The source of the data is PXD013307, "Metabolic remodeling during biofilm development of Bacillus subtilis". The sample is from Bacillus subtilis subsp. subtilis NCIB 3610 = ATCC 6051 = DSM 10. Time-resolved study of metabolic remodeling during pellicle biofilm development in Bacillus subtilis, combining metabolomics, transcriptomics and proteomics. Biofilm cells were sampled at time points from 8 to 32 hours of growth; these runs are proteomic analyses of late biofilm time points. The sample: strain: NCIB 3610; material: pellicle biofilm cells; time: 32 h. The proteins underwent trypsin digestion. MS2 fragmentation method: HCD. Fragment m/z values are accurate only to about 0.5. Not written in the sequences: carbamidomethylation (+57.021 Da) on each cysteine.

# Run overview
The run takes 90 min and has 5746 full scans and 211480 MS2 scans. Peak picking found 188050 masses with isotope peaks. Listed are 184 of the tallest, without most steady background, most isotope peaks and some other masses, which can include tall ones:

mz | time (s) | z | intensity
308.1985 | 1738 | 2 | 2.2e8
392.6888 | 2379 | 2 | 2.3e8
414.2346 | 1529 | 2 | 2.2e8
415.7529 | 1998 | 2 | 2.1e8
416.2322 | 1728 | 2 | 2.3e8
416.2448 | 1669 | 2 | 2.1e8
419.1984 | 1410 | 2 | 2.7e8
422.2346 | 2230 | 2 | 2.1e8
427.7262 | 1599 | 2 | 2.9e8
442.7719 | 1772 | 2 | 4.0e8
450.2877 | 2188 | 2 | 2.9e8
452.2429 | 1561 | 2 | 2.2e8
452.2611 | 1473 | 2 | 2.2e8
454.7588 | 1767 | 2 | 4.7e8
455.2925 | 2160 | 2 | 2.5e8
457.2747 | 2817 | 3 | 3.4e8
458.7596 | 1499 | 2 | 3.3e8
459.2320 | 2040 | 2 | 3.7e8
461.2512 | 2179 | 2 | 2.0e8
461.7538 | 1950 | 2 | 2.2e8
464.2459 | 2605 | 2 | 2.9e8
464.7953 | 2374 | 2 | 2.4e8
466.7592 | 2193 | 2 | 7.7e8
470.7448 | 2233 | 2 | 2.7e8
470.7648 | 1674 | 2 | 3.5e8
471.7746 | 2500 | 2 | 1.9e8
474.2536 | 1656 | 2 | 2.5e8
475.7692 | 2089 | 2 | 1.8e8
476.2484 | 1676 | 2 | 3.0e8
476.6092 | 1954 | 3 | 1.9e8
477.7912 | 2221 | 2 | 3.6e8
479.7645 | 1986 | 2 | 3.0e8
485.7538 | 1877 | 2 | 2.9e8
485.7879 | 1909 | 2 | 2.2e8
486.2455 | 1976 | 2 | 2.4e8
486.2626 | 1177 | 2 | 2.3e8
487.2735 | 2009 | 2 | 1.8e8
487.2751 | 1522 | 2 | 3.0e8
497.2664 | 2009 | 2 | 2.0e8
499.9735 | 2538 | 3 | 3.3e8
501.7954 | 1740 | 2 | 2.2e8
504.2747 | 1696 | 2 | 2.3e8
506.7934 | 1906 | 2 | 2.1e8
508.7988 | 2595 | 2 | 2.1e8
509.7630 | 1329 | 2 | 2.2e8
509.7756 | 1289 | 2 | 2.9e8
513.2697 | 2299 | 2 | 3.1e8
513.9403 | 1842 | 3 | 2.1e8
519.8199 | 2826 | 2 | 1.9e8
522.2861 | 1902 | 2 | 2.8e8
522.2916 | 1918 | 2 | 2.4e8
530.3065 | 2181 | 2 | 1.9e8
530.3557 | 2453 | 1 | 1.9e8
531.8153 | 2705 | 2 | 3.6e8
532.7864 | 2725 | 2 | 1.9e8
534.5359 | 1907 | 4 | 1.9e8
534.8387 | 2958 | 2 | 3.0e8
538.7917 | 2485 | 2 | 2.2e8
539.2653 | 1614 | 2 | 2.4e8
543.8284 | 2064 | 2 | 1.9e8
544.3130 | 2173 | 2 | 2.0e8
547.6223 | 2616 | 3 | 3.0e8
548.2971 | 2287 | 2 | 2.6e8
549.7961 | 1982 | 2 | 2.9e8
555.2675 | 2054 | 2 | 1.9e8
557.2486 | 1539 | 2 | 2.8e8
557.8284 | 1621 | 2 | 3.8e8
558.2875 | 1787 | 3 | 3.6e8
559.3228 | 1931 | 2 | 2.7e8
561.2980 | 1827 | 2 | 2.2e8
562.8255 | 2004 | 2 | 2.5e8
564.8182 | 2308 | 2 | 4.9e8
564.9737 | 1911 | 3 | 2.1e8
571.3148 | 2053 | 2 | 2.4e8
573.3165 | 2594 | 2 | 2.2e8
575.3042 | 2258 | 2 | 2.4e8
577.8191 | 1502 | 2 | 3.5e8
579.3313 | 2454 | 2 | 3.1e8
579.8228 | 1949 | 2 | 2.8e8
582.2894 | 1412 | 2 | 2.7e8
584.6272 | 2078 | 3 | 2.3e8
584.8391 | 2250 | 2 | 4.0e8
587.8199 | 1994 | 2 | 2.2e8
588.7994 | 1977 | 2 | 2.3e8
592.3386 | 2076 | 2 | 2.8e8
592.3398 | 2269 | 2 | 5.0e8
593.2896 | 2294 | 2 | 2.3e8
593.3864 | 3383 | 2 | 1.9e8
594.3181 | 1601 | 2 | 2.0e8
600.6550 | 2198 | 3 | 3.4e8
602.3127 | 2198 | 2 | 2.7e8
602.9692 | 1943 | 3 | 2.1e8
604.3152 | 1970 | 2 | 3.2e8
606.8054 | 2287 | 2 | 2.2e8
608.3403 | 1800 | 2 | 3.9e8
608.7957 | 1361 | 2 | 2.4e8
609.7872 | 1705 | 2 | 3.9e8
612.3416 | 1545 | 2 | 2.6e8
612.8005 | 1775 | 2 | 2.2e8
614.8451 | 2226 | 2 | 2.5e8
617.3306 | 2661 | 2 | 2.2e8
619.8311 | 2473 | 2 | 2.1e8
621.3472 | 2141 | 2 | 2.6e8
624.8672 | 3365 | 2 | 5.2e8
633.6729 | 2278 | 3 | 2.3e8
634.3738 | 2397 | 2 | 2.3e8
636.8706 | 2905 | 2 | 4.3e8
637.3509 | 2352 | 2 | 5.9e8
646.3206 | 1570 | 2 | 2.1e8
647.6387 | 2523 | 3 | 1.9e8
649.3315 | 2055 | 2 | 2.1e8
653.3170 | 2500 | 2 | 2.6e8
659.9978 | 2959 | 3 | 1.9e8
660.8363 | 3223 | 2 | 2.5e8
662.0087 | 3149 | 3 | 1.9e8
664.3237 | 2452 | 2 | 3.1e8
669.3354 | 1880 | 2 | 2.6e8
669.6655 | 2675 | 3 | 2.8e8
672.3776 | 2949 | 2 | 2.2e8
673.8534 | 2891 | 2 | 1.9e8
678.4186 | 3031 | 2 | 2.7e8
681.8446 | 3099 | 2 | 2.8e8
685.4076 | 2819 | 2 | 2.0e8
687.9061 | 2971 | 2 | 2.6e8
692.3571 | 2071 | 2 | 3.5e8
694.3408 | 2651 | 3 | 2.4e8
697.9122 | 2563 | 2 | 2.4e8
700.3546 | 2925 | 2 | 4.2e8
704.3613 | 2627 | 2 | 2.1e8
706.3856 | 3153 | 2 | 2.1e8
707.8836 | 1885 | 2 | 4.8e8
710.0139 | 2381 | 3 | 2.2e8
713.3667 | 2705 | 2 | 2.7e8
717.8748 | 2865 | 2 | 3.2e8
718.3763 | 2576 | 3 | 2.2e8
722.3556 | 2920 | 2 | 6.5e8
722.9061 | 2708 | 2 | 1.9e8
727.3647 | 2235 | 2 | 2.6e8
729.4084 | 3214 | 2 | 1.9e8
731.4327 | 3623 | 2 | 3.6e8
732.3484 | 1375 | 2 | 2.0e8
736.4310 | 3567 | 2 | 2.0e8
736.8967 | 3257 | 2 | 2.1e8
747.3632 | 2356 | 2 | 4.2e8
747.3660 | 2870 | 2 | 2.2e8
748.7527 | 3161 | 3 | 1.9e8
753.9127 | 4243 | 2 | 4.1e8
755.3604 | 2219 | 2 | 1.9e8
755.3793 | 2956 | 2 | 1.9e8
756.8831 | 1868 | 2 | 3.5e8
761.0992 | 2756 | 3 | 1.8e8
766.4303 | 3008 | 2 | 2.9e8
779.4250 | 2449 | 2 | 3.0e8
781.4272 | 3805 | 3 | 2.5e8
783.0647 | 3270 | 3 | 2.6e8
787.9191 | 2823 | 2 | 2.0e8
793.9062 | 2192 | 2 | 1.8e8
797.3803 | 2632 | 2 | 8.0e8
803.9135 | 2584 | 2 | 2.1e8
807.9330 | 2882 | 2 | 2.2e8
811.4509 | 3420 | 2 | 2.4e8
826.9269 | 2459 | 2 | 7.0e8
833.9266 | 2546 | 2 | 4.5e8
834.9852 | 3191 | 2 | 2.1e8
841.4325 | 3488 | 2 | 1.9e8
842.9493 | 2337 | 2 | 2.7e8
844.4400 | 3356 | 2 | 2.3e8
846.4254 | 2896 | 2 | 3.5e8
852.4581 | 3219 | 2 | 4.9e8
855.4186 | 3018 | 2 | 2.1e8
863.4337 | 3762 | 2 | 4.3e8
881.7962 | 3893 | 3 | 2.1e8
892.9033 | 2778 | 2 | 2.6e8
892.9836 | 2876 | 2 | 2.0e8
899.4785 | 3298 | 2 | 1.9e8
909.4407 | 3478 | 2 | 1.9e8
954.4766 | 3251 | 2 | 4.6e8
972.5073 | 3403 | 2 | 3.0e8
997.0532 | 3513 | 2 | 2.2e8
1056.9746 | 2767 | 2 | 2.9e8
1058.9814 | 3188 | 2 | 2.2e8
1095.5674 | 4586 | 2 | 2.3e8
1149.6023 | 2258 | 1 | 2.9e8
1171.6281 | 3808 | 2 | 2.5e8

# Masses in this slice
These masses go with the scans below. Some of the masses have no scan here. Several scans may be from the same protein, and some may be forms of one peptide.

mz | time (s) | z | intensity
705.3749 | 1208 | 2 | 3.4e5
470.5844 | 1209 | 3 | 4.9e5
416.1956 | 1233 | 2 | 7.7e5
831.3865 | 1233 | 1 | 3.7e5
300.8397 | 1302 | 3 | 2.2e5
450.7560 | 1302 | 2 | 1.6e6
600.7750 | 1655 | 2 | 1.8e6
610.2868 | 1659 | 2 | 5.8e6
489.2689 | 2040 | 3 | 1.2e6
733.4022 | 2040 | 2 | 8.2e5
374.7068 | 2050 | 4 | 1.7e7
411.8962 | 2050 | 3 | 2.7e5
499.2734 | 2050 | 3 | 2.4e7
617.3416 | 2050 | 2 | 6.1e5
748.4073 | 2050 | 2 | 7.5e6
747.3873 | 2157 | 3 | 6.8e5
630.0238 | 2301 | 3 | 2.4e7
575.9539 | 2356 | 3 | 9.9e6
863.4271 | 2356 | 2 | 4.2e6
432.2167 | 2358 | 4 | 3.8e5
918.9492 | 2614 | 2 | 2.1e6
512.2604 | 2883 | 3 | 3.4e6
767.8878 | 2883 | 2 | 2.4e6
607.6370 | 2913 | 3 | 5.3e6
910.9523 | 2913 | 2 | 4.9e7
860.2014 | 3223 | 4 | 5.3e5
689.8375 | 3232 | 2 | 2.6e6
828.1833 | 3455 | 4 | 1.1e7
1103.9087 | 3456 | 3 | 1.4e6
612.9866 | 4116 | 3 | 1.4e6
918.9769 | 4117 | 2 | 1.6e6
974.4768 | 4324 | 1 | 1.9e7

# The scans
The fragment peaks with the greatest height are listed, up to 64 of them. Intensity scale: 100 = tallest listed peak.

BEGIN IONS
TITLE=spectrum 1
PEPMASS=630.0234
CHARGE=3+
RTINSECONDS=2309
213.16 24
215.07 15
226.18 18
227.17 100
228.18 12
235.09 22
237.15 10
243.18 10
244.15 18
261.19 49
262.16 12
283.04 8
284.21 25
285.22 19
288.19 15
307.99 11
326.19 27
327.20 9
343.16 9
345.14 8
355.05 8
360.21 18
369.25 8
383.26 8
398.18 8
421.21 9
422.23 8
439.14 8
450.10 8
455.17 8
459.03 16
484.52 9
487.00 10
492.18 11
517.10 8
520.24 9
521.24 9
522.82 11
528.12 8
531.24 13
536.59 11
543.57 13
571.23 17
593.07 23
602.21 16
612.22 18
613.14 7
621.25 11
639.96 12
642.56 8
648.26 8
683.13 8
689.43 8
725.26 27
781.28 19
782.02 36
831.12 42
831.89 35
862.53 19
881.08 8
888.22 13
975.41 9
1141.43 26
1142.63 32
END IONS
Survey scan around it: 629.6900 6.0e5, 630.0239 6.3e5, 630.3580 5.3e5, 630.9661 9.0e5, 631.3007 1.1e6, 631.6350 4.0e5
Best match: none found

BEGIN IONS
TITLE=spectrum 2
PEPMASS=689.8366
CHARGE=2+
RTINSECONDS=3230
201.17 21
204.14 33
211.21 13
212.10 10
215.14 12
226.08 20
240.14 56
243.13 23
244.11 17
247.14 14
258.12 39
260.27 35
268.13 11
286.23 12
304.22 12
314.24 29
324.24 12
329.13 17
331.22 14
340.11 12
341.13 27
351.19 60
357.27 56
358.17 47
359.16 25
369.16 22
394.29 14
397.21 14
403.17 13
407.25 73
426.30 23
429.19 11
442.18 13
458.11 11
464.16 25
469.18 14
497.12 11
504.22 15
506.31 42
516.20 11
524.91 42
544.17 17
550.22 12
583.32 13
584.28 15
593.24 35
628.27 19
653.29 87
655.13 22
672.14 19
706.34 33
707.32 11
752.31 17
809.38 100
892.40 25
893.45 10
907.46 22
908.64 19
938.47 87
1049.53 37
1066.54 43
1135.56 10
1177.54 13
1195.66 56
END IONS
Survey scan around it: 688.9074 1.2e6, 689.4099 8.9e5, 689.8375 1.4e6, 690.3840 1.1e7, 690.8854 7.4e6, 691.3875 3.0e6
Best match: ENDQWLEIFGK
Estimated confidence: 99%
Protein: Aminoglycoside 6-adenylyltransferase (aadK, P17585)
Identified fragments: y2 = 204.14 | b2-H2O = 226.08 | a3 = 331.22 | b3-H2O = 341.13 | y3 = 351.19 | y4 = 464.16 | b4-H2O = 469.18 | y5 = 593.24 | b5-H2O = 655.13 | y6 = 706.34 | y6 13C = 707.32 | y7 = 892.40 | y7 13C = 893.45 | y9 = 1135.56

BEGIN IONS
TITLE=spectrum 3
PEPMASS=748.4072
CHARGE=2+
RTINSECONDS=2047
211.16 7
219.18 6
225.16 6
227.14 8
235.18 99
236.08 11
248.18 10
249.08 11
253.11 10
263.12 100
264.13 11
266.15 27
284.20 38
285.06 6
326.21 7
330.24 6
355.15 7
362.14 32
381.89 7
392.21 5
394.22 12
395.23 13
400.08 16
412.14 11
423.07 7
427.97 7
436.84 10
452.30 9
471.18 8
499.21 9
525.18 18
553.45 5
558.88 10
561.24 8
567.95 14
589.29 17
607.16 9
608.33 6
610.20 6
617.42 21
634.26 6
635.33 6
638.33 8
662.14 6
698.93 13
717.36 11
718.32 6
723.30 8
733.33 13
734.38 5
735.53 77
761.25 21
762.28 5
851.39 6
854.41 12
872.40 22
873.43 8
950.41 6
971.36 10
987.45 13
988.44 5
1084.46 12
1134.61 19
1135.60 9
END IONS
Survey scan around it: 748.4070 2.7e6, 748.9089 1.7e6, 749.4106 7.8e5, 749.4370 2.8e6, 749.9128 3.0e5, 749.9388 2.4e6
Best match: VYVFDHPLIQHK
Estimated confidence: 99%
Protein: Uracil phosphoribosyltransferase (upp, P39149)
Identified fragments: a2 = 235.18 | b2 = 263.12 | y2-H2O = 266.15 | y2 = 284.20 | b3 = 362.14 | y3-H2O = 394.22 | y3 = 412.14 | y7^2 = 436.84 | y4 = 525.18 | y9-H2O^2 = 558.88 | y9^2 = 567.95 | y10^2 = 617.42 | y5 = 638.33 | y11^2 = 698.93 | y6-H2O = 717.36 | a6 = 733.33 | y6 = 735.53 | b6 = 761.25 | b6 13C = 762.28 | y7-H2O = 854.41 | y7 = 872.40 | y7 13C = 873.43 | b8 = 971.36 | y8 = 987.45 | y8 13C = 988.44 | b9 = 1084.46 | y9 = 1134.61 | y9 13C = 1135.60

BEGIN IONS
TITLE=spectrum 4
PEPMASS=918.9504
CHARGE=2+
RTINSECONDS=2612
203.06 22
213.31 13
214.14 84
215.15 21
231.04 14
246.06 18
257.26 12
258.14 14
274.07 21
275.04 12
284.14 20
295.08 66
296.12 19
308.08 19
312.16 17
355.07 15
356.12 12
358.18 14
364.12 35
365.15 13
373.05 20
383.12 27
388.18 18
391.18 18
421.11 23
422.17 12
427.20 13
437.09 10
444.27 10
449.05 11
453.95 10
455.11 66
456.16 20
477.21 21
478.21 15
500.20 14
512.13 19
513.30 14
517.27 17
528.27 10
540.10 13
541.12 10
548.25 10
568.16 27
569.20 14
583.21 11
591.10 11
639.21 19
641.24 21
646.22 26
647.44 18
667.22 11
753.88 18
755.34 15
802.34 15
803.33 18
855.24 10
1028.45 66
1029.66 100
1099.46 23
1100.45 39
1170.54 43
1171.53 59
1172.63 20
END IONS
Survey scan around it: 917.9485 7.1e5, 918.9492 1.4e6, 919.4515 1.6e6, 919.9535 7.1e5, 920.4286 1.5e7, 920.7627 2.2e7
Best match: FM[+15.9949]CLVAAPEGVEELQK
Estimated confidence: 99%
Protein: Uracil phosphoribosyltransferase (upp, P39149)
Identified fragments: y2-NH3 = 258.14 | b2 = 295.08 | y3 = 388.18 | b3-H2O = 437.09 | b3 = 455.11 | b3 13C = 456.16 | y4-NH3 = 500.20 | y4 = 517.27 | a4 = 540.10 | b4 = 568.16 | a5 = 639.21 | y5 = 646.22 | b5 = 667.22 | y7 = 802.34 | y9 = 1028.45 | y10 = 1099.46 | y11 = 1170.54

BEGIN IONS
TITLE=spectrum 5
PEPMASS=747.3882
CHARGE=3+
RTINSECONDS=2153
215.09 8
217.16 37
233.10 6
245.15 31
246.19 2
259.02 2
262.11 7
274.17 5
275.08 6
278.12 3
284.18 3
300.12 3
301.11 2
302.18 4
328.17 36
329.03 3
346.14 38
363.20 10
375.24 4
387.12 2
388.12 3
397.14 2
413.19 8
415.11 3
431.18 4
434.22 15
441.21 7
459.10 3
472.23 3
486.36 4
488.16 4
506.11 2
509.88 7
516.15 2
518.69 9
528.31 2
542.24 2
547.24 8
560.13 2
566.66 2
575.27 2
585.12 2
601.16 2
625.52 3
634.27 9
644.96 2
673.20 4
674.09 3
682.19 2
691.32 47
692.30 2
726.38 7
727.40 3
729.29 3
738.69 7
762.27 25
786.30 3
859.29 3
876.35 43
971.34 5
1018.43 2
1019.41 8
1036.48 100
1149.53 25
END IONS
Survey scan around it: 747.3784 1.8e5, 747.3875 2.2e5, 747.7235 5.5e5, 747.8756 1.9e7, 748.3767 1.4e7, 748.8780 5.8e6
Best match: VHHLFQWSVSKEKTVDGDK
Estimated confidence: 90%
Protein: Helix-turn-helix domain-containing protein (orf4.60, Q45454)
Identified fragments: y2 = 262.11 | a3 = 346.14 | y4 = 434.22 | y5-NH3 = 516.15 | b8^2 = 518.69 | y6 or b5 = 634.27 | y7 or b6 = 762.27 | b8-NH3 = 1018.43 | y9 = 1019.41

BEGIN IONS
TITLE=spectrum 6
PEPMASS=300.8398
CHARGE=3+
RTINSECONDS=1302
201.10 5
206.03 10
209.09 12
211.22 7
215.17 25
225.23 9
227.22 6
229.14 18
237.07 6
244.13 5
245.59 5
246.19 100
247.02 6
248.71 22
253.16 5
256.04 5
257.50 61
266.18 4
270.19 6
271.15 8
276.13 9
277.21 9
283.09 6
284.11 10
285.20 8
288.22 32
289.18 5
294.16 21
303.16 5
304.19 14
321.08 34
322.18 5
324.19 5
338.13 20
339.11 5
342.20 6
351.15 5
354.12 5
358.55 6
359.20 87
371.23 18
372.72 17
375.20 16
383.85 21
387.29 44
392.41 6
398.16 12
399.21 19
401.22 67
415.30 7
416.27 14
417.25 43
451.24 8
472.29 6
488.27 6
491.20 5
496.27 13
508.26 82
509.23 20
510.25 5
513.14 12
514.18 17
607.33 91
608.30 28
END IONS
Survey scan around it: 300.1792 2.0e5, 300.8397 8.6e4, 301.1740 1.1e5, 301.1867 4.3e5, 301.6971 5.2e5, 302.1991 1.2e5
Best match: VGHVGLYR
Estimated confidence: 99%
Protein: Uracil phosphoribosyltransferase (upp, P39149)
Identified fragments: a3 = 266.18 | b3-H2O = 276.13 | b3 = 294.16 | y5^2 = 304.19 | y2 = 338.13 | y6^2 = 372.72 | y7^2 = 401.22 | y3 = 451.24 | y4 = 508.26 | y4 13C = 509.23 | y5 = 607.33 | y5 13C = 608.30

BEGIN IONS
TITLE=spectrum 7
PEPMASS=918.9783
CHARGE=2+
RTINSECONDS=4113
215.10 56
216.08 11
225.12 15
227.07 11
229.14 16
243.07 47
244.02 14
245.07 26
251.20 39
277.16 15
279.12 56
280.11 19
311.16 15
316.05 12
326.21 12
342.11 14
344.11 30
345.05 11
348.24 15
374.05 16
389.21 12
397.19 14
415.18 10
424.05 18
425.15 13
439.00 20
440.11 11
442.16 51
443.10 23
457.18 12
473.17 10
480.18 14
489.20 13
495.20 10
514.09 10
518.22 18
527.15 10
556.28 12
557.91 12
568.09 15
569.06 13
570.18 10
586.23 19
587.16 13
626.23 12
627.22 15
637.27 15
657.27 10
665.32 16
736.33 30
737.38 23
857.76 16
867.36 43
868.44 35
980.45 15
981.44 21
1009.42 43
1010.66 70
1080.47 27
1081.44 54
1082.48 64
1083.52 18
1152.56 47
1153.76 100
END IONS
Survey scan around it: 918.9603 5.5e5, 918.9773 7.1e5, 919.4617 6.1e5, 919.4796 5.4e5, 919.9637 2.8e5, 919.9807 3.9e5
Best match: ELVDEVATLMAFEITR
Estimated confidence: 99%
Protein: Uracil phosphoribosyltransferase (upp, P39149)
Identified fragments: a2 = 215.10 | b2-H2O = 225.12 | b2 = 243.07 | b3 = 342.11 | y3 = 389.21 | b4 = 457.18 | y4 = 518.22 | b5 = 586.23 | a6 = 657.27 | y5 = 665.32 | y6 = 736.33 | y7 = 867.36 | y8 = 980.45 | y9 = 1081.44 | y10 = 1152.56

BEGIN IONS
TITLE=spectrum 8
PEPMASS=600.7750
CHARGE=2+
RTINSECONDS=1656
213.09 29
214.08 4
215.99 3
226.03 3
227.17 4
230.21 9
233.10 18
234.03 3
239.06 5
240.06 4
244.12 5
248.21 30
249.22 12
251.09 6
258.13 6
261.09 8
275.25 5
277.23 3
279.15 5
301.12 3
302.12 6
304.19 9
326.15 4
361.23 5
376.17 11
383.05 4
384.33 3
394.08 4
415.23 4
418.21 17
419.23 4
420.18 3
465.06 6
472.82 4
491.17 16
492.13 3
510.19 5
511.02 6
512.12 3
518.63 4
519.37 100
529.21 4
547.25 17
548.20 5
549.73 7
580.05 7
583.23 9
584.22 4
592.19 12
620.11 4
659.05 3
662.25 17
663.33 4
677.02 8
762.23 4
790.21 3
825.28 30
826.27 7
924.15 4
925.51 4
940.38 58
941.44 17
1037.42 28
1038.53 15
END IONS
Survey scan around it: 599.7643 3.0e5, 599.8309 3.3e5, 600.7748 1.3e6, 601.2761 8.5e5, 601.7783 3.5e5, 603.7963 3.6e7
Best match: YPDYDEGITK
Estimated confidence: 99%
Protein: Aminoglycoside 6-adenylyltransferase (aadK, P17585)
Identified fragments: a2 = 233.10 | y2 = 248.21 | b2 = 261.09 | y3 = 361.23 | b3 = 376.17 | y4 = 418.21 | y4 13C = 419.23 | y9^2 = 519.37 | y5-H2O = 529.21 | y5 = 547.25 | y5 13C = 548.20 | y6 = 662.25 | y6 13C = 663.33 | y7 = 825.28 | y7 13C = 826.27 | y8 = 940.38 | y8 13C = 941.44 | y9 = 1037.42 | y9 13C = 1038.53

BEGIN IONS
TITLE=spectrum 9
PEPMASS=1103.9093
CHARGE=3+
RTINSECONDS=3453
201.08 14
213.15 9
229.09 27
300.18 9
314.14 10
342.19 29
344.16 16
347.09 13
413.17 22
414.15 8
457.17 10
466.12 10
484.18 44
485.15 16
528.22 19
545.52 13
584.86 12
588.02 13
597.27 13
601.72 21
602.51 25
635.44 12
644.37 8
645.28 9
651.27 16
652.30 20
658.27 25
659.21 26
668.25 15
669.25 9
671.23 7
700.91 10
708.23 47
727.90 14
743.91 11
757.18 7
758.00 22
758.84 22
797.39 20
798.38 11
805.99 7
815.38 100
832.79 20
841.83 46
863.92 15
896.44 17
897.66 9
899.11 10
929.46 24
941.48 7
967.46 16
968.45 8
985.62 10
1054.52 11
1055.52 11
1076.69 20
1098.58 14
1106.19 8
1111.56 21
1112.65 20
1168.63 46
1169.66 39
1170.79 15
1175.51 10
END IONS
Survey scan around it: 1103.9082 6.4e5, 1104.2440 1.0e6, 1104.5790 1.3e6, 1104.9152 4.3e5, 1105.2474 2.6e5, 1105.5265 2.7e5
Best match: LPSDVEEREFIVVDPMLATGGSAVEAIHSLK
Estimated confidence: 99%
Protein: Uracil phosphoribosyltransferase (upp, P39149)
Identified fragments: y3 = 347.09 | b4 = 413.17 | b4 13C = 414.15 | y4 = 484.18 | y4 13C = 485.15 | b9^2 or y10^2 = 528.22 | y12^2 = 584.86 | y5 = 597.27 | b10^2 = 601.72 | y13^2 = 635.44 | b11^2 = 658.27 | y6 = 668.25 | y14^2 = 671.23 | b12^2 = 708.23 | y15^2 = 727.90 | b13^2 = 757.18 | y7 = 797.39 | y7 13C = 798.38 | b14-H2O^2 = 805.99 | b14^2 = 815.38 | y17^2 = 841.83 | b15^2 = 863.92 | y8 = 896.44 | y18^2 = 899.11 | b16^2 = 929.46 | y9 = 967.46 | y9 13C = 968.45 | b17^2 = 985.62 | y10 = 1054.52 | y11 = 1111.56 | y12 = 1168.63 | y12 13C = 1169.66

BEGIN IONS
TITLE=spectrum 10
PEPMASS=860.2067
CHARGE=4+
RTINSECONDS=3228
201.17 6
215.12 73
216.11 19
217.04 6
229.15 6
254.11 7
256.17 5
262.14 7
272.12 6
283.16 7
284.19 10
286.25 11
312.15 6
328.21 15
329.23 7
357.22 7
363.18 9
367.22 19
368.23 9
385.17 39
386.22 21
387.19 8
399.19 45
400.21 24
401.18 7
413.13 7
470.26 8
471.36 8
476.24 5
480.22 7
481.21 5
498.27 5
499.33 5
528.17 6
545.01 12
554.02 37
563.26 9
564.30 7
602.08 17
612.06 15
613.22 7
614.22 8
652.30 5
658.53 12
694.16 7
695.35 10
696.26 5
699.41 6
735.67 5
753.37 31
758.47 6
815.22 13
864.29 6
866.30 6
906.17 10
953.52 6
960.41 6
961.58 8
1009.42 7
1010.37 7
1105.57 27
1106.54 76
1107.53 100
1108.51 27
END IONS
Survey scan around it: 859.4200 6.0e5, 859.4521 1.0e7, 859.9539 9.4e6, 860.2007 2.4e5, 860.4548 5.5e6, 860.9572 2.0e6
Compared with scan 9, the neutral mass is about 128.09 Da heavier. Shared peaks include scan 9's b4, b10^2, b11^2 and b14^2.
Best match: LPSDVEEREFIVVDPMLATGGSAVEAIHSLKK
Estimated confidence: 90%
Protein: Uracil phosphoribosyltransferase (upp, P39149)
Identified fragments: y6^2 = 363.18 | a4 = 385.17 | y7^2 = 399.19 | b4 = 413.13 | b10^2 = 602.08 | b11^2 = 658.53 | b14^2 = 815.22

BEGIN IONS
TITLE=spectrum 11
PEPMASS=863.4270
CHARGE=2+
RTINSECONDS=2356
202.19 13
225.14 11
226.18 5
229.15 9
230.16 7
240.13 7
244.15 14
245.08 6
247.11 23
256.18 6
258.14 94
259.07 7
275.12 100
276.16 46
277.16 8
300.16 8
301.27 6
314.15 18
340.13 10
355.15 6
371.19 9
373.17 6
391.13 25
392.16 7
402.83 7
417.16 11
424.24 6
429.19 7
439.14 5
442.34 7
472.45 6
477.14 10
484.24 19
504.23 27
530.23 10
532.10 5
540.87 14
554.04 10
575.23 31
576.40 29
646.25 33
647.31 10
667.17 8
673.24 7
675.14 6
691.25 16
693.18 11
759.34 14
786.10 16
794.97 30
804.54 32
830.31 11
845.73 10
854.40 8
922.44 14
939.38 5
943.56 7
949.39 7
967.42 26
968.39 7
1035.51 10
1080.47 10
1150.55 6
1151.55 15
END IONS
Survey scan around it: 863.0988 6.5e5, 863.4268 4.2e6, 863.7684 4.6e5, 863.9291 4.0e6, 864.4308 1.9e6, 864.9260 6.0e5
Best match: HHSDVDIYIAALDEK
Estimated confidence: 99%
Protein: Uracil phosphoribosyltransferase (upp, P39149)
Identified fragments: a2 = 247.11 | y2-H2O = 258.14 | b2 = 275.12 | y2 = 276.16 | y7-H2O^2 = 371.19 | y3-H2O = 373.17 | y3 = 391.13 | y3 13C = 392.16 | b4 = 477.14 | b8^2 = 484.24 | y4 = 504.23 | b9^2 = 540.87 | y5 = 575.23 | y6 = 646.25 | y6 13C = 647.31 | b6-H2O = 673.24 | b6 = 691.25 | y7 = 759.34 | y14^2 = 794.97 | parent-H2O^2 = 854.40 | y8 = 922.44 | a8 = 939.38 | b8-H2O = 949.39 | b8 = 967.42 | b8 13C = 968.39 | y9 = 1035.51 | b9 = 1080.47 | y10 = 1150.55 | b10 = 1151.55

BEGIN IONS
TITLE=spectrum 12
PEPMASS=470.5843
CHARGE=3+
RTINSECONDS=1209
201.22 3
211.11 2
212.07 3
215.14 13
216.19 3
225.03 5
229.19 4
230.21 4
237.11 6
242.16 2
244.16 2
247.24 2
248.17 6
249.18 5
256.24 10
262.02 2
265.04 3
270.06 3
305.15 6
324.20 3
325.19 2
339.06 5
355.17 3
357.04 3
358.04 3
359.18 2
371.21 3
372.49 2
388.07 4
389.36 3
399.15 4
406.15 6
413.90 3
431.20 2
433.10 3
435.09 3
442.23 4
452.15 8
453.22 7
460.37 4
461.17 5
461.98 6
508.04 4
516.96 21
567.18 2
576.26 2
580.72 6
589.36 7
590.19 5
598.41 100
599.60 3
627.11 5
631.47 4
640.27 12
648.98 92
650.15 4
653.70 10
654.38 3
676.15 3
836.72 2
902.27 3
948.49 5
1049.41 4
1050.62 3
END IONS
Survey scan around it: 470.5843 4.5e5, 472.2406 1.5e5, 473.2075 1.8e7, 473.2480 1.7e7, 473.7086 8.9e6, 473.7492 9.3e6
Best match: LTYIRNENTGTK
Estimated confidence: 99%
Protein: Uracil phosphoribosyltransferase (upp, P39149)
Identified fragments: b2 = 215.14 | y2 = 248.17 | y3 = 305.15 | y4 = 406.15 | y8-NH3^2 = 452.15 | y8^2 = 460.37 | y9^2 = 516.96 | y10^2 = 598.41 | y11-NH3^2 or y11-H2O^2 = 640.27 | y11^2 = 648.98

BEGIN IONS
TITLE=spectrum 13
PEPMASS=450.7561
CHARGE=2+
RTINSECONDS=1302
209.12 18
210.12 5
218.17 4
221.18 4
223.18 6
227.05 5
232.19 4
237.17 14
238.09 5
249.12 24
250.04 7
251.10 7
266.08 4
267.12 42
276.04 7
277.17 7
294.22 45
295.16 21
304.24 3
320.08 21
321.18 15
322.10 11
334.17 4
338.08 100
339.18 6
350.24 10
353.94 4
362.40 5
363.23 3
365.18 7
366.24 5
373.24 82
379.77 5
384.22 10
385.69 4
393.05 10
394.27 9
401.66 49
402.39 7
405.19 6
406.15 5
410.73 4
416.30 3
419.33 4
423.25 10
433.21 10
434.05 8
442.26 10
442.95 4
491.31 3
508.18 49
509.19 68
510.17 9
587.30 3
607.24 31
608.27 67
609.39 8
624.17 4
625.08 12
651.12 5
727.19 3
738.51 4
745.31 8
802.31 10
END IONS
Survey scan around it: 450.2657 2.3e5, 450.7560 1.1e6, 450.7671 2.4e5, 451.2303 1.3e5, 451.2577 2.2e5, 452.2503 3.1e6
Same neutral mass as scan 6, at another charge and at about the same time. Recurring here: scan 6's b3, y2, y4, y5 and y7^2.
Best match: VGHVGLYR
Estimated confidence: 95%
Protein: Uracil phosphoribosyltransferase (upp, P39149)
Identified fragments: a3 = 266.08 | b3-H2O = 276.04 | b3 = 294.22 | y2-H2O = 320.08 | y2 = 338.08 | a4 = 365.18 | b4 = 393.05 | y7^2 = 401.66 | y3-H2O = 433.21 | y4 = 508.18 | y5 = 607.24

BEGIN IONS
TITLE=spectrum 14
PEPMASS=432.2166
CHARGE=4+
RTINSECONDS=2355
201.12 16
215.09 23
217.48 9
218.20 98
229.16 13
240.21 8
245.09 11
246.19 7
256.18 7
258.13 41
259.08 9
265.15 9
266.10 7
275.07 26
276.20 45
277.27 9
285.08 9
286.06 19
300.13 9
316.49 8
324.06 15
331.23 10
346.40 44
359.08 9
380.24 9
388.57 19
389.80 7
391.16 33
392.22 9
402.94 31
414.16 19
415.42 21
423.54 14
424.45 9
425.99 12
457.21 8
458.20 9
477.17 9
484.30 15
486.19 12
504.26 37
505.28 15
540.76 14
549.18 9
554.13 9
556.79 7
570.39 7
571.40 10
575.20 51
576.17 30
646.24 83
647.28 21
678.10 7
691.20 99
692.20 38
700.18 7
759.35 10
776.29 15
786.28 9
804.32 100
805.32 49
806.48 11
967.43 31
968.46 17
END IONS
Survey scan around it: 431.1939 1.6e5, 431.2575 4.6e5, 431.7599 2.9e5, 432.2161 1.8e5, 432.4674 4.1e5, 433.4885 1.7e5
Same neutral mass as scan 11, at another charge and at about the same time. Recurring here: that scan's b8, b9^2, y2, y3, y4, y5, y6 and y7.
Best match: HHSDVDIYIAALDEK
Estimated confidence: 99%
Protein: Uracil phosphoribosyltransferase (upp, P39149)
Identified fragments: b2 = 275.07 | y2 = 276.20 | b6^2 = 346.40 | y7^2 = 380.24 | y3 = 391.16 | y3 13C = 392.22 | b7^2 = 402.94 | b4 = 477.17 | b8^2 or b13^3 = 484.30 | y4-H2O = 486.19 | y4 = 504.26 | y4 13C = 505.28 | b9^2 = 540.76 | y5 = 575.20 | y6 = 646.24 | y6 13C = 647.28 | b6 = 691.20 | b6 13C = 692.20 | y7 = 759.35 | b7 = 804.32 | b7 13C = 805.32 | b8 = 967.43 | b8 13C = 968.46

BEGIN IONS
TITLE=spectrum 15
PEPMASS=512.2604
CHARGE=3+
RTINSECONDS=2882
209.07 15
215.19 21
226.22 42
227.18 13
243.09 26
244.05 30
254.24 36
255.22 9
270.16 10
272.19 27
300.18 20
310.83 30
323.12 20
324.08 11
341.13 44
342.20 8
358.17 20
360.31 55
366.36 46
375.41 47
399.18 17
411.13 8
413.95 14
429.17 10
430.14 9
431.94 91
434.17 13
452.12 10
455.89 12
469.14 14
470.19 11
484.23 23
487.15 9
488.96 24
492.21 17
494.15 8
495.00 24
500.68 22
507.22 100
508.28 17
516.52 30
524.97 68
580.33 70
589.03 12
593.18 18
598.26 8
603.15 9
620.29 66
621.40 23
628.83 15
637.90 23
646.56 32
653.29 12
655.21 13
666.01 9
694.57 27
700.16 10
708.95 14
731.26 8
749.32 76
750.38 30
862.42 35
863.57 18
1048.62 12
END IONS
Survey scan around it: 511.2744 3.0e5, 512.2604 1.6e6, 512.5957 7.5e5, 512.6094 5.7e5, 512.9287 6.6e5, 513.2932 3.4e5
Compared with scan 2, the neutral mass is about 156.10 Da heavier. Shifted by that mass: scan 2's y2 to 360.31 (y3 here), y3 to 507.22 (y4 here), y4 to 620.29 (y5 here), y5 to 749.32 (y6 here), y6 to 862.42 (y7 here).
Best match: ENDQWLEIFGKR
Estimated confidence: 99%
Protein: Aminoglycoside 6-adenylyltransferase (aadK, P17585)
Identified fragments: b2 = 244.05 | y4^2 = 254.24 | y5^2 = 310.83 | y3 = 360.31 | y6^2 = 375.41 | y7^2 = 431.94 | b4-H2O or y11^3 = 469.14 | b4 = 487.15 | y4 = 507.22 | y4 13C = 508.28 | y8^2 = 524.97 | y9^2 = 589.03 | y5 = 620.29 | y5 13C = 621.40 | y10^2 = 646.56 | b5-H2O = 655.21 | y6-H2O = 731.26 | y6 = 749.32 | y6 13C = 750.38 | y7 = 862.42 | y7 13C = 863.57 | y8 = 1048.62

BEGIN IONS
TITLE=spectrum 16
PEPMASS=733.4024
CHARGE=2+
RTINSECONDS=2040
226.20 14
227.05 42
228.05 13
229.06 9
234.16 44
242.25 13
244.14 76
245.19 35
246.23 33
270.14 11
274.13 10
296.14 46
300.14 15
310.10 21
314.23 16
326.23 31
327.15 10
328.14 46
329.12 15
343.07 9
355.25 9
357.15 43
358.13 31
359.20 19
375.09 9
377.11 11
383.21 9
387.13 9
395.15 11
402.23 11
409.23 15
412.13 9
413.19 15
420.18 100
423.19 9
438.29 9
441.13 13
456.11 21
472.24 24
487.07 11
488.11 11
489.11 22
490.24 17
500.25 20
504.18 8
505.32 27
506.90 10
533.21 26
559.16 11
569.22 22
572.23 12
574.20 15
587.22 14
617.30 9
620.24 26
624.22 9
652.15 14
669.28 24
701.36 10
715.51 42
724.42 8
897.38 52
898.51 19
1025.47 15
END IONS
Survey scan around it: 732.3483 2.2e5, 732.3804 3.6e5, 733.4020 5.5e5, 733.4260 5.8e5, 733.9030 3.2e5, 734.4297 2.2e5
Best match: PETLKPVEYYVK
Estimated confidence: 99%
Protein: Uracil phosphoribosyltransferase (upp, P39149)
Identified fragments: b2 = 227.05 | a3 = 300.14 | b3-H2O = 310.10 | b3 = 328.14 | y3 = 409.23 | a4 = 413.19 | b4-H2O = 423.19 | b4 = 441.13 | b5 = 569.22 | y4 = 572.23 | y5 = 701.36 | parent-H2O^2 = 724.42 | y7 = 897.38 | y7 13C = 898.51 | y8 = 1025.47

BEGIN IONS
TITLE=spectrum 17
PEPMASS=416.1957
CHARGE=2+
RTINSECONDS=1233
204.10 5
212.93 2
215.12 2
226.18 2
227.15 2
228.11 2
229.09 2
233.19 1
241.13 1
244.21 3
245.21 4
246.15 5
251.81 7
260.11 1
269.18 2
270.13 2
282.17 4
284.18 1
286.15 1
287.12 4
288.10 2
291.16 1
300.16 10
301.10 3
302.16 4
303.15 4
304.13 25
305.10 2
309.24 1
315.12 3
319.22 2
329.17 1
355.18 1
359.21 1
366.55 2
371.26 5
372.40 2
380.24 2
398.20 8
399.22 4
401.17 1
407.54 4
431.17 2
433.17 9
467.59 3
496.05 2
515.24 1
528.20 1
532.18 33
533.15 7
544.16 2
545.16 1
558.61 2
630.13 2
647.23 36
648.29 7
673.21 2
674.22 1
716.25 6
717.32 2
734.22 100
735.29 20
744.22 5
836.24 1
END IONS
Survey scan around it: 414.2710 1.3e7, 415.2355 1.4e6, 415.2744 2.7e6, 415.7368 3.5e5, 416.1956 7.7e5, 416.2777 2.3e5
Best match: PSDVEER
Estimated confidence: 99%
Protein: Uracil phosphoribosyltransferase (upp, P39149)
Identified fragments: b3-H2O = 282.17 | y2-NH3 = 287.12 | b3 = 300.16 | y2 = 304.13 | y3 = 433.17 | y4 = 532.18 | y4 13C = 533.15 | y5 = 647.23 | y5 13C = 648.29 | y6-H2O = 716.25 | y6 = 734.22 | y6 13C = 735.29

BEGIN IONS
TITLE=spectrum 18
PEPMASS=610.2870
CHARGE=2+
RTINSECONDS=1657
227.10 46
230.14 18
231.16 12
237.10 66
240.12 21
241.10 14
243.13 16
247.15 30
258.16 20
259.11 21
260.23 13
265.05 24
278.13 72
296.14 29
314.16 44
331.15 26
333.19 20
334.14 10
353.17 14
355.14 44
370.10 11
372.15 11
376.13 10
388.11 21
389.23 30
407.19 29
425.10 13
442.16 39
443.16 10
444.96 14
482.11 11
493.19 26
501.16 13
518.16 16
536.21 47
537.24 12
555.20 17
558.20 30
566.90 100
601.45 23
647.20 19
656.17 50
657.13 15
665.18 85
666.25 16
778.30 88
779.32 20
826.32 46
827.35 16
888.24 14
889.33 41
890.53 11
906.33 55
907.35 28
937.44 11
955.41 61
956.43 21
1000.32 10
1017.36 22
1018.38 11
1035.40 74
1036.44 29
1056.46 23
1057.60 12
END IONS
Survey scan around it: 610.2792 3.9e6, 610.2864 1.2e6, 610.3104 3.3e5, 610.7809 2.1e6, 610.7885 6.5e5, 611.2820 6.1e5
Best match: YTEGIYCSVK
Estimated confidence: 99%
Protein: Aminoglycoside 6-adenylyltransferase (aadK, P17585)
Identified fragments: a2 = 237.10 | b2-H2O = 247.15 | b2 = 265.05 | y3 = 333.19 | b3-H2O = 376.13 | y4 = 493.19 | parent-H2O^2 = 601.45 | y5 = 656.17 | y5 13C = 657.13 | y7 = 826.32 | y7 13C = 827.35 | y8 = 955.41 | y8 13C = 956.43 | y9 = 1056.46 | y9 13C = 1057.60

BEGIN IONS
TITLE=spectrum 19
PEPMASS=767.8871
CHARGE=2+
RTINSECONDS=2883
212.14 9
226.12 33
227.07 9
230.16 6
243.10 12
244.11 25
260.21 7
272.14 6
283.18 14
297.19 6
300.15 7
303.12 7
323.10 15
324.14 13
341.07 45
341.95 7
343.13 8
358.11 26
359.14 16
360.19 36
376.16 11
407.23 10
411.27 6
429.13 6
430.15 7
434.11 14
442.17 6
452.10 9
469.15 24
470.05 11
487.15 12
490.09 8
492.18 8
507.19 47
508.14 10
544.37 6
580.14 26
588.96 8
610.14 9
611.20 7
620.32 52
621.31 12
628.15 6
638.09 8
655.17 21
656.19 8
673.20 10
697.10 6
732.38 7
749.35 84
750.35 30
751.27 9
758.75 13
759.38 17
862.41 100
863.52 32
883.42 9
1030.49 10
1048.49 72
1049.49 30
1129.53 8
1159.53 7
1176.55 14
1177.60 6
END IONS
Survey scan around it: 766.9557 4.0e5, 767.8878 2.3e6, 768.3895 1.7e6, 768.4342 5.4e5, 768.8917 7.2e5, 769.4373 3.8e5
The same neutral mass as scan 15, at another charge and at about the same time. The peaks in common include that scan's b4, y3, y4, y5, y6, y7, y8 and y9^2.
Best match: ENDQWLEIFGKR
Estimated confidence: 99%
Protein: Aminoglycoside 6-adenylyltransferase (aadK, P17585)
Identified fragments: b2-H2O = 226.12 | b2 = 244.11 | y2 = 303.12 | b3-H2O = 341.07 | y3-NH3 = 343.13 | y3 = 360.19 | b4-H2O = 469.15 | b4 = 487.15 | y4 = 507.19 | y4 13C = 508.14 | y9^2 = 588.96 | y5 = 620.32 | y5 13C = 621.31 | b5-H2O = 655.17 | b5 = 673.20 | y6-NH3 = 732.38 | y6 = 749.35 | y6 13C = 750.35 | parent-H2O^2 = 758.75 | y7 = 862.41 | y7 13C = 863.52 | y8-H2O = 1030.49 | y8 = 1048.49 | y8 13C = 1049.49 | y9-NH3 = 1159.53 | y9 = 1176.55 | y9 13C = 1177.60

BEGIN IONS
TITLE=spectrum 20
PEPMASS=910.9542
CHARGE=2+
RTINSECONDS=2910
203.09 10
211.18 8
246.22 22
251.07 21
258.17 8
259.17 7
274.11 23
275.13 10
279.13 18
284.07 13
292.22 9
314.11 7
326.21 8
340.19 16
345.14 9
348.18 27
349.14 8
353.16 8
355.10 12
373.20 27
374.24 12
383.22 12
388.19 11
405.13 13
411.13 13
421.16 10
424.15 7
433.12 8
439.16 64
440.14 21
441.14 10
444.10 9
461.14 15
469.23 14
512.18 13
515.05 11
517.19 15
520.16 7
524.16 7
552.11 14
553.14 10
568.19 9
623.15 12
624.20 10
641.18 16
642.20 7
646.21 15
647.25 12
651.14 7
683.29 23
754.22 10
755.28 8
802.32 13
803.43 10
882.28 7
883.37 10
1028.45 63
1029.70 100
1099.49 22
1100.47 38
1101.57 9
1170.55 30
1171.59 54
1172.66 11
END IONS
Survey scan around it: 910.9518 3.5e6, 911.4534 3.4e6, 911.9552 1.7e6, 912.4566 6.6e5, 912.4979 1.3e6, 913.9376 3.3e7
Against scan 4, this peptide measures about 15.99 Da lighter. Recurring here: scan 4's y3, y4, y5, y7, y9, y10 and y11. Shifted by that mass: that scan's b2 to 279.13, b3 to 439.16, b4 to 552.11, b5 to 651.14.
Best match: FMCLVAAPEGVEELQK
Estimated confidence: 99%
Protein: Uracil phosphoribosyltransferase (upp, P39149)
Identified fragments: a2 = 251.07 | y2 = 275.13 | b2 = 279.13 | y3 = 388.19 | a3 = 411.13 | b3-H2O = 421.16 | b3 = 439.16 | b3 13C = 440.14 | y4 = 517.19 | a4 = 524.16 | b4 = 552.11 | a5 = 623.15 | y5 = 646.21 | b5 = 651.14 | y7 = 802.32 | y9 = 1028.45 | y10 = 1099.49 | y11 = 1170.55

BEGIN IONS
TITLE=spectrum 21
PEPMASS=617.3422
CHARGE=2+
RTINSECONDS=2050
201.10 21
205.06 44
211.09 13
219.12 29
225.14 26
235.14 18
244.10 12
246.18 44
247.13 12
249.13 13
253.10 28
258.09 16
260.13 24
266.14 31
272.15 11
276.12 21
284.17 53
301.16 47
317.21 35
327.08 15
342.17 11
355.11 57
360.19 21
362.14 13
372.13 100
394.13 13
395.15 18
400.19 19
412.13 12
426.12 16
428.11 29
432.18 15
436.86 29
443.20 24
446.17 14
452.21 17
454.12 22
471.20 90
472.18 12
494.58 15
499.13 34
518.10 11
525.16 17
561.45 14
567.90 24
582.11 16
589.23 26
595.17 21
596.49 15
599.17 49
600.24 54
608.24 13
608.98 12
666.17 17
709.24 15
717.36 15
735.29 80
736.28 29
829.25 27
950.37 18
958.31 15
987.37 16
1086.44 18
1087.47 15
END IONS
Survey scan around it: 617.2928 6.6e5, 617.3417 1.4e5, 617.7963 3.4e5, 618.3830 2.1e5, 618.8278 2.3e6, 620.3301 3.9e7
Compared with scan 3, this peptide measures about 262.13 Da lighter. The two peak together, so the shorter may have broken off the longer in the ion source. Shared peaks include scan 3's y2, y3, y4, y6, y7^2, y8 and y9^2. Shifted by that mass: that scan's b6 to 499.13 (b4 here), b8 to 709.24 (b6 here).
Best match: VFDHPLIQHK
Estimated confidence: 99%
Protein: Uracil phosphoribosyltransferase (upp, P39149)
Identified fragments: a2 = 219.12 | y2-H2O = 266.14 | y2 = 284.17 | b6^2 = 355.11 | b3 = 362.14 | y3-H2O = 394.13 | y3-NH3 = 395.15 | y3 = 412.13 | y7^2 = 436.86 | a4 = 471.20 | b4 = 499.13 | y4 = 525.16 | y9^2 = 567.90 | parent-H2O^2 = 608.24 | b6 = 709.24 | y6 = 735.29 | y6 13C = 736.28 | b8 = 950.37 | y8 = 987.37

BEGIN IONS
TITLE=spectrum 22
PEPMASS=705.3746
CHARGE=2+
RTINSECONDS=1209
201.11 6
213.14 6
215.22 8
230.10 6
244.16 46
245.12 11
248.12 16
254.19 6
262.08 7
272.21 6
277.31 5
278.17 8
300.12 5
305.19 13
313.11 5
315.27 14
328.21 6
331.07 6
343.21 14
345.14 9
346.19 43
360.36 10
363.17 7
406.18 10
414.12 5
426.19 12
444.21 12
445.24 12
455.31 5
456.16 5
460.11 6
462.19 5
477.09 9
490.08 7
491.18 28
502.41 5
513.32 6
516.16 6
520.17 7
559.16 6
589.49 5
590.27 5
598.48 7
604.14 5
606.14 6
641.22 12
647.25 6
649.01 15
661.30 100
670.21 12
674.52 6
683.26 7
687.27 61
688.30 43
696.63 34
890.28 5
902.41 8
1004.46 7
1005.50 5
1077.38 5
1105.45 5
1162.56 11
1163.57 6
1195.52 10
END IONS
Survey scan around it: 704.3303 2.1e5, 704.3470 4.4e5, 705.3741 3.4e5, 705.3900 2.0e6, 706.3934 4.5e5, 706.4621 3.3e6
The same neutral mass as scan 12, at another charge and at about the same time. Recurring here: scan 12's b2, y2, y3, y4 and y11^2.
Best match: LTYIRNENTGTK
Estimated confidence: 99%
Protein: Uracil phosphoribosyltransferase (upp, P39149)
Identified fragments: b2 = 215.22 | y2-H2O = 230.10 | y2 = 248.12 | y3 = 305.19 | y4 = 406.18 | b4 = 491.18 | y5 = 520.17 | b5 = 647.25 | y11^2 = 649.01 | parent-H2O^2 = 696.63 | b7 = 890.28 | y8-NH3 = 902.41 | b8 = 1004.46 | b8 13C = 1005.50 | b9 = 1105.45 | b10 = 1162.56 | b10 13C = 1163.57 | y10 = 1195.52

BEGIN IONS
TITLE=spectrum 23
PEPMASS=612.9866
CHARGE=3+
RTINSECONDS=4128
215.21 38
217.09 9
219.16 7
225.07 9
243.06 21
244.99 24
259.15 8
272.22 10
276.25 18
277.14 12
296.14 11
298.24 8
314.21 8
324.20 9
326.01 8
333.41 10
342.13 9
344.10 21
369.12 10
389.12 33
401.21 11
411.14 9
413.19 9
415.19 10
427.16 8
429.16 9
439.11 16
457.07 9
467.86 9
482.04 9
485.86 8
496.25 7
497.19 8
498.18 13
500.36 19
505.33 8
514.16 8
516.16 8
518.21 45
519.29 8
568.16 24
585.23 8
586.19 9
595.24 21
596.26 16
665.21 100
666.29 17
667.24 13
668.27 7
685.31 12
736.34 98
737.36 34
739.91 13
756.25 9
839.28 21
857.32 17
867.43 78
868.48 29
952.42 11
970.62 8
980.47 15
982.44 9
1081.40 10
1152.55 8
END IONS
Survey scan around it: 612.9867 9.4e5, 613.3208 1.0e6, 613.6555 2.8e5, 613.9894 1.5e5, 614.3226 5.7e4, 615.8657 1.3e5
The same neutral mass as scan 7, in a different charge state and at about the same time. The peaks in common include scan 7's y3, y4, y5, y6, y7, y8, y9 and y10.
Best match: ELVDEVATLMAFEITR
Estimated confidence: 99%
Protein: Uracil phosphoribosyltransferase (upp, P39149)
Identified fragments: a2 = 215.21 | b2-H2O = 225.07 | b2 = 243.06 | y2-NH3 = 259.15 | y2 = 276.25 | a3 = 314.21 | b3 = 342.13 | y3 = 389.12 | b8^2 or a4 = 429.16 | b4-H2O = 439.11 | b4 = 457.07 | b9^2 = 485.86 | y4 = 518.21 | y4 13C = 519.29 | b5-H2O = 568.16 | b5 = 586.19 | y5 = 665.21 | y5 13C = 666.29 | b6 = 685.31 | y6 = 736.34 | y6 13C = 737.36 | b7 = 756.25 | b8 = 857.32 | y7 = 867.43 | y7 13C = 868.48 | b9-H2O = 952.42 | y8 = 980.47 | y9 = 1081.40 | y10 = 1152.55

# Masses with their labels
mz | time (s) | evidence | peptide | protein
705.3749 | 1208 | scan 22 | LTYIRNENTGTK | upp
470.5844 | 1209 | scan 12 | LTYIRNENTGTK | upp
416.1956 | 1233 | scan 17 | PSDVEER | upp
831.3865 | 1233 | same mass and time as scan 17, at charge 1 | PSDVEER | upp
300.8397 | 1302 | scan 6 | VGHVGLYR | upp
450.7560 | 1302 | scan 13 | VGHVGLYR | upp
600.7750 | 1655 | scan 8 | YPDYDEGITK | aadK
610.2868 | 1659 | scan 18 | YTEGIYCSVK | aadK
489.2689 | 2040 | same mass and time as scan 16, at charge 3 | PETLKPVEYYVK | upp
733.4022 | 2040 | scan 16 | PETLKPVEYYVK | upp
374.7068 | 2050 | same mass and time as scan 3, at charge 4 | VYVFDHPLIQHK | upp
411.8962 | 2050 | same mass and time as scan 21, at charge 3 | VFDHPLIQHK | upp
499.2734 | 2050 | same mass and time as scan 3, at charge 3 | VYVFDHPLIQHK | upp
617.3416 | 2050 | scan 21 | VFDHPLIQHK | upp
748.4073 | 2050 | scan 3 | VYVFDHPLIQHK | upp
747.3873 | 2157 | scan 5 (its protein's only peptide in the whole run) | VHHLFQWSVSKEKTVDGDK | orf4.60 (rests on one peptide)
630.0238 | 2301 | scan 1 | unassigned | -
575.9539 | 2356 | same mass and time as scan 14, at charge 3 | HHSDVDIYIAALDEK | upp
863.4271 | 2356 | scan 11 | HHSDVDIYIAALDEK | upp
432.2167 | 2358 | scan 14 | HHSDVDIYIAALDEK | upp
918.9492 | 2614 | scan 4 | FM[+15.9949]CLVAAPEGVEELQK | upp
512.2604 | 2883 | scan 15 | ENDQWLEIFGKR | aadK
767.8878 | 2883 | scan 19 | ENDQWLEIFGKR | aadK
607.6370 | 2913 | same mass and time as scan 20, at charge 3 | FMCLVAAPEGVEELQK | upp
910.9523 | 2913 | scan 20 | FMCLVAAPEGVEELQK | upp
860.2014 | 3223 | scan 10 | LPSDVEEREFIVVDPMLATGGSAVEAIHSLKK | upp
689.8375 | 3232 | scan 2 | ENDQWLEIFGK | aadK
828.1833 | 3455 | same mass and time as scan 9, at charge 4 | LPSDVEEREFIVVDPMLATGGSAVEAIHSLK | upp
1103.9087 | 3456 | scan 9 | LPSDVEEREFIVVDPMLATGGSAVEAIHSLK | upp
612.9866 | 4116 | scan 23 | ELVDEVATLMAFEITR | upp
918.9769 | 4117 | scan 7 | ELVDEVATLMAFEITR | upp
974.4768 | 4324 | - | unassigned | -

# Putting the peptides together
- Scans 2, 8, 15, 18 and 19: 4 peptides of Aminoglycoside 6-adenylyltransferase (aadK, P17585). These scans cover residues 57-68 and 265-284 of its 284 residues.
- Scans 3, 4, 6, 7, 9, 10, 11, 12, 13, 14, 16, 17, 20, 21, 22 and 23: 11 peptides of Uracil phosphoribosyltransferase (upp, P39149). These scans cover residues 4-27, 31-46, 97-104, 106-149 and 157-187 of its 209 residues.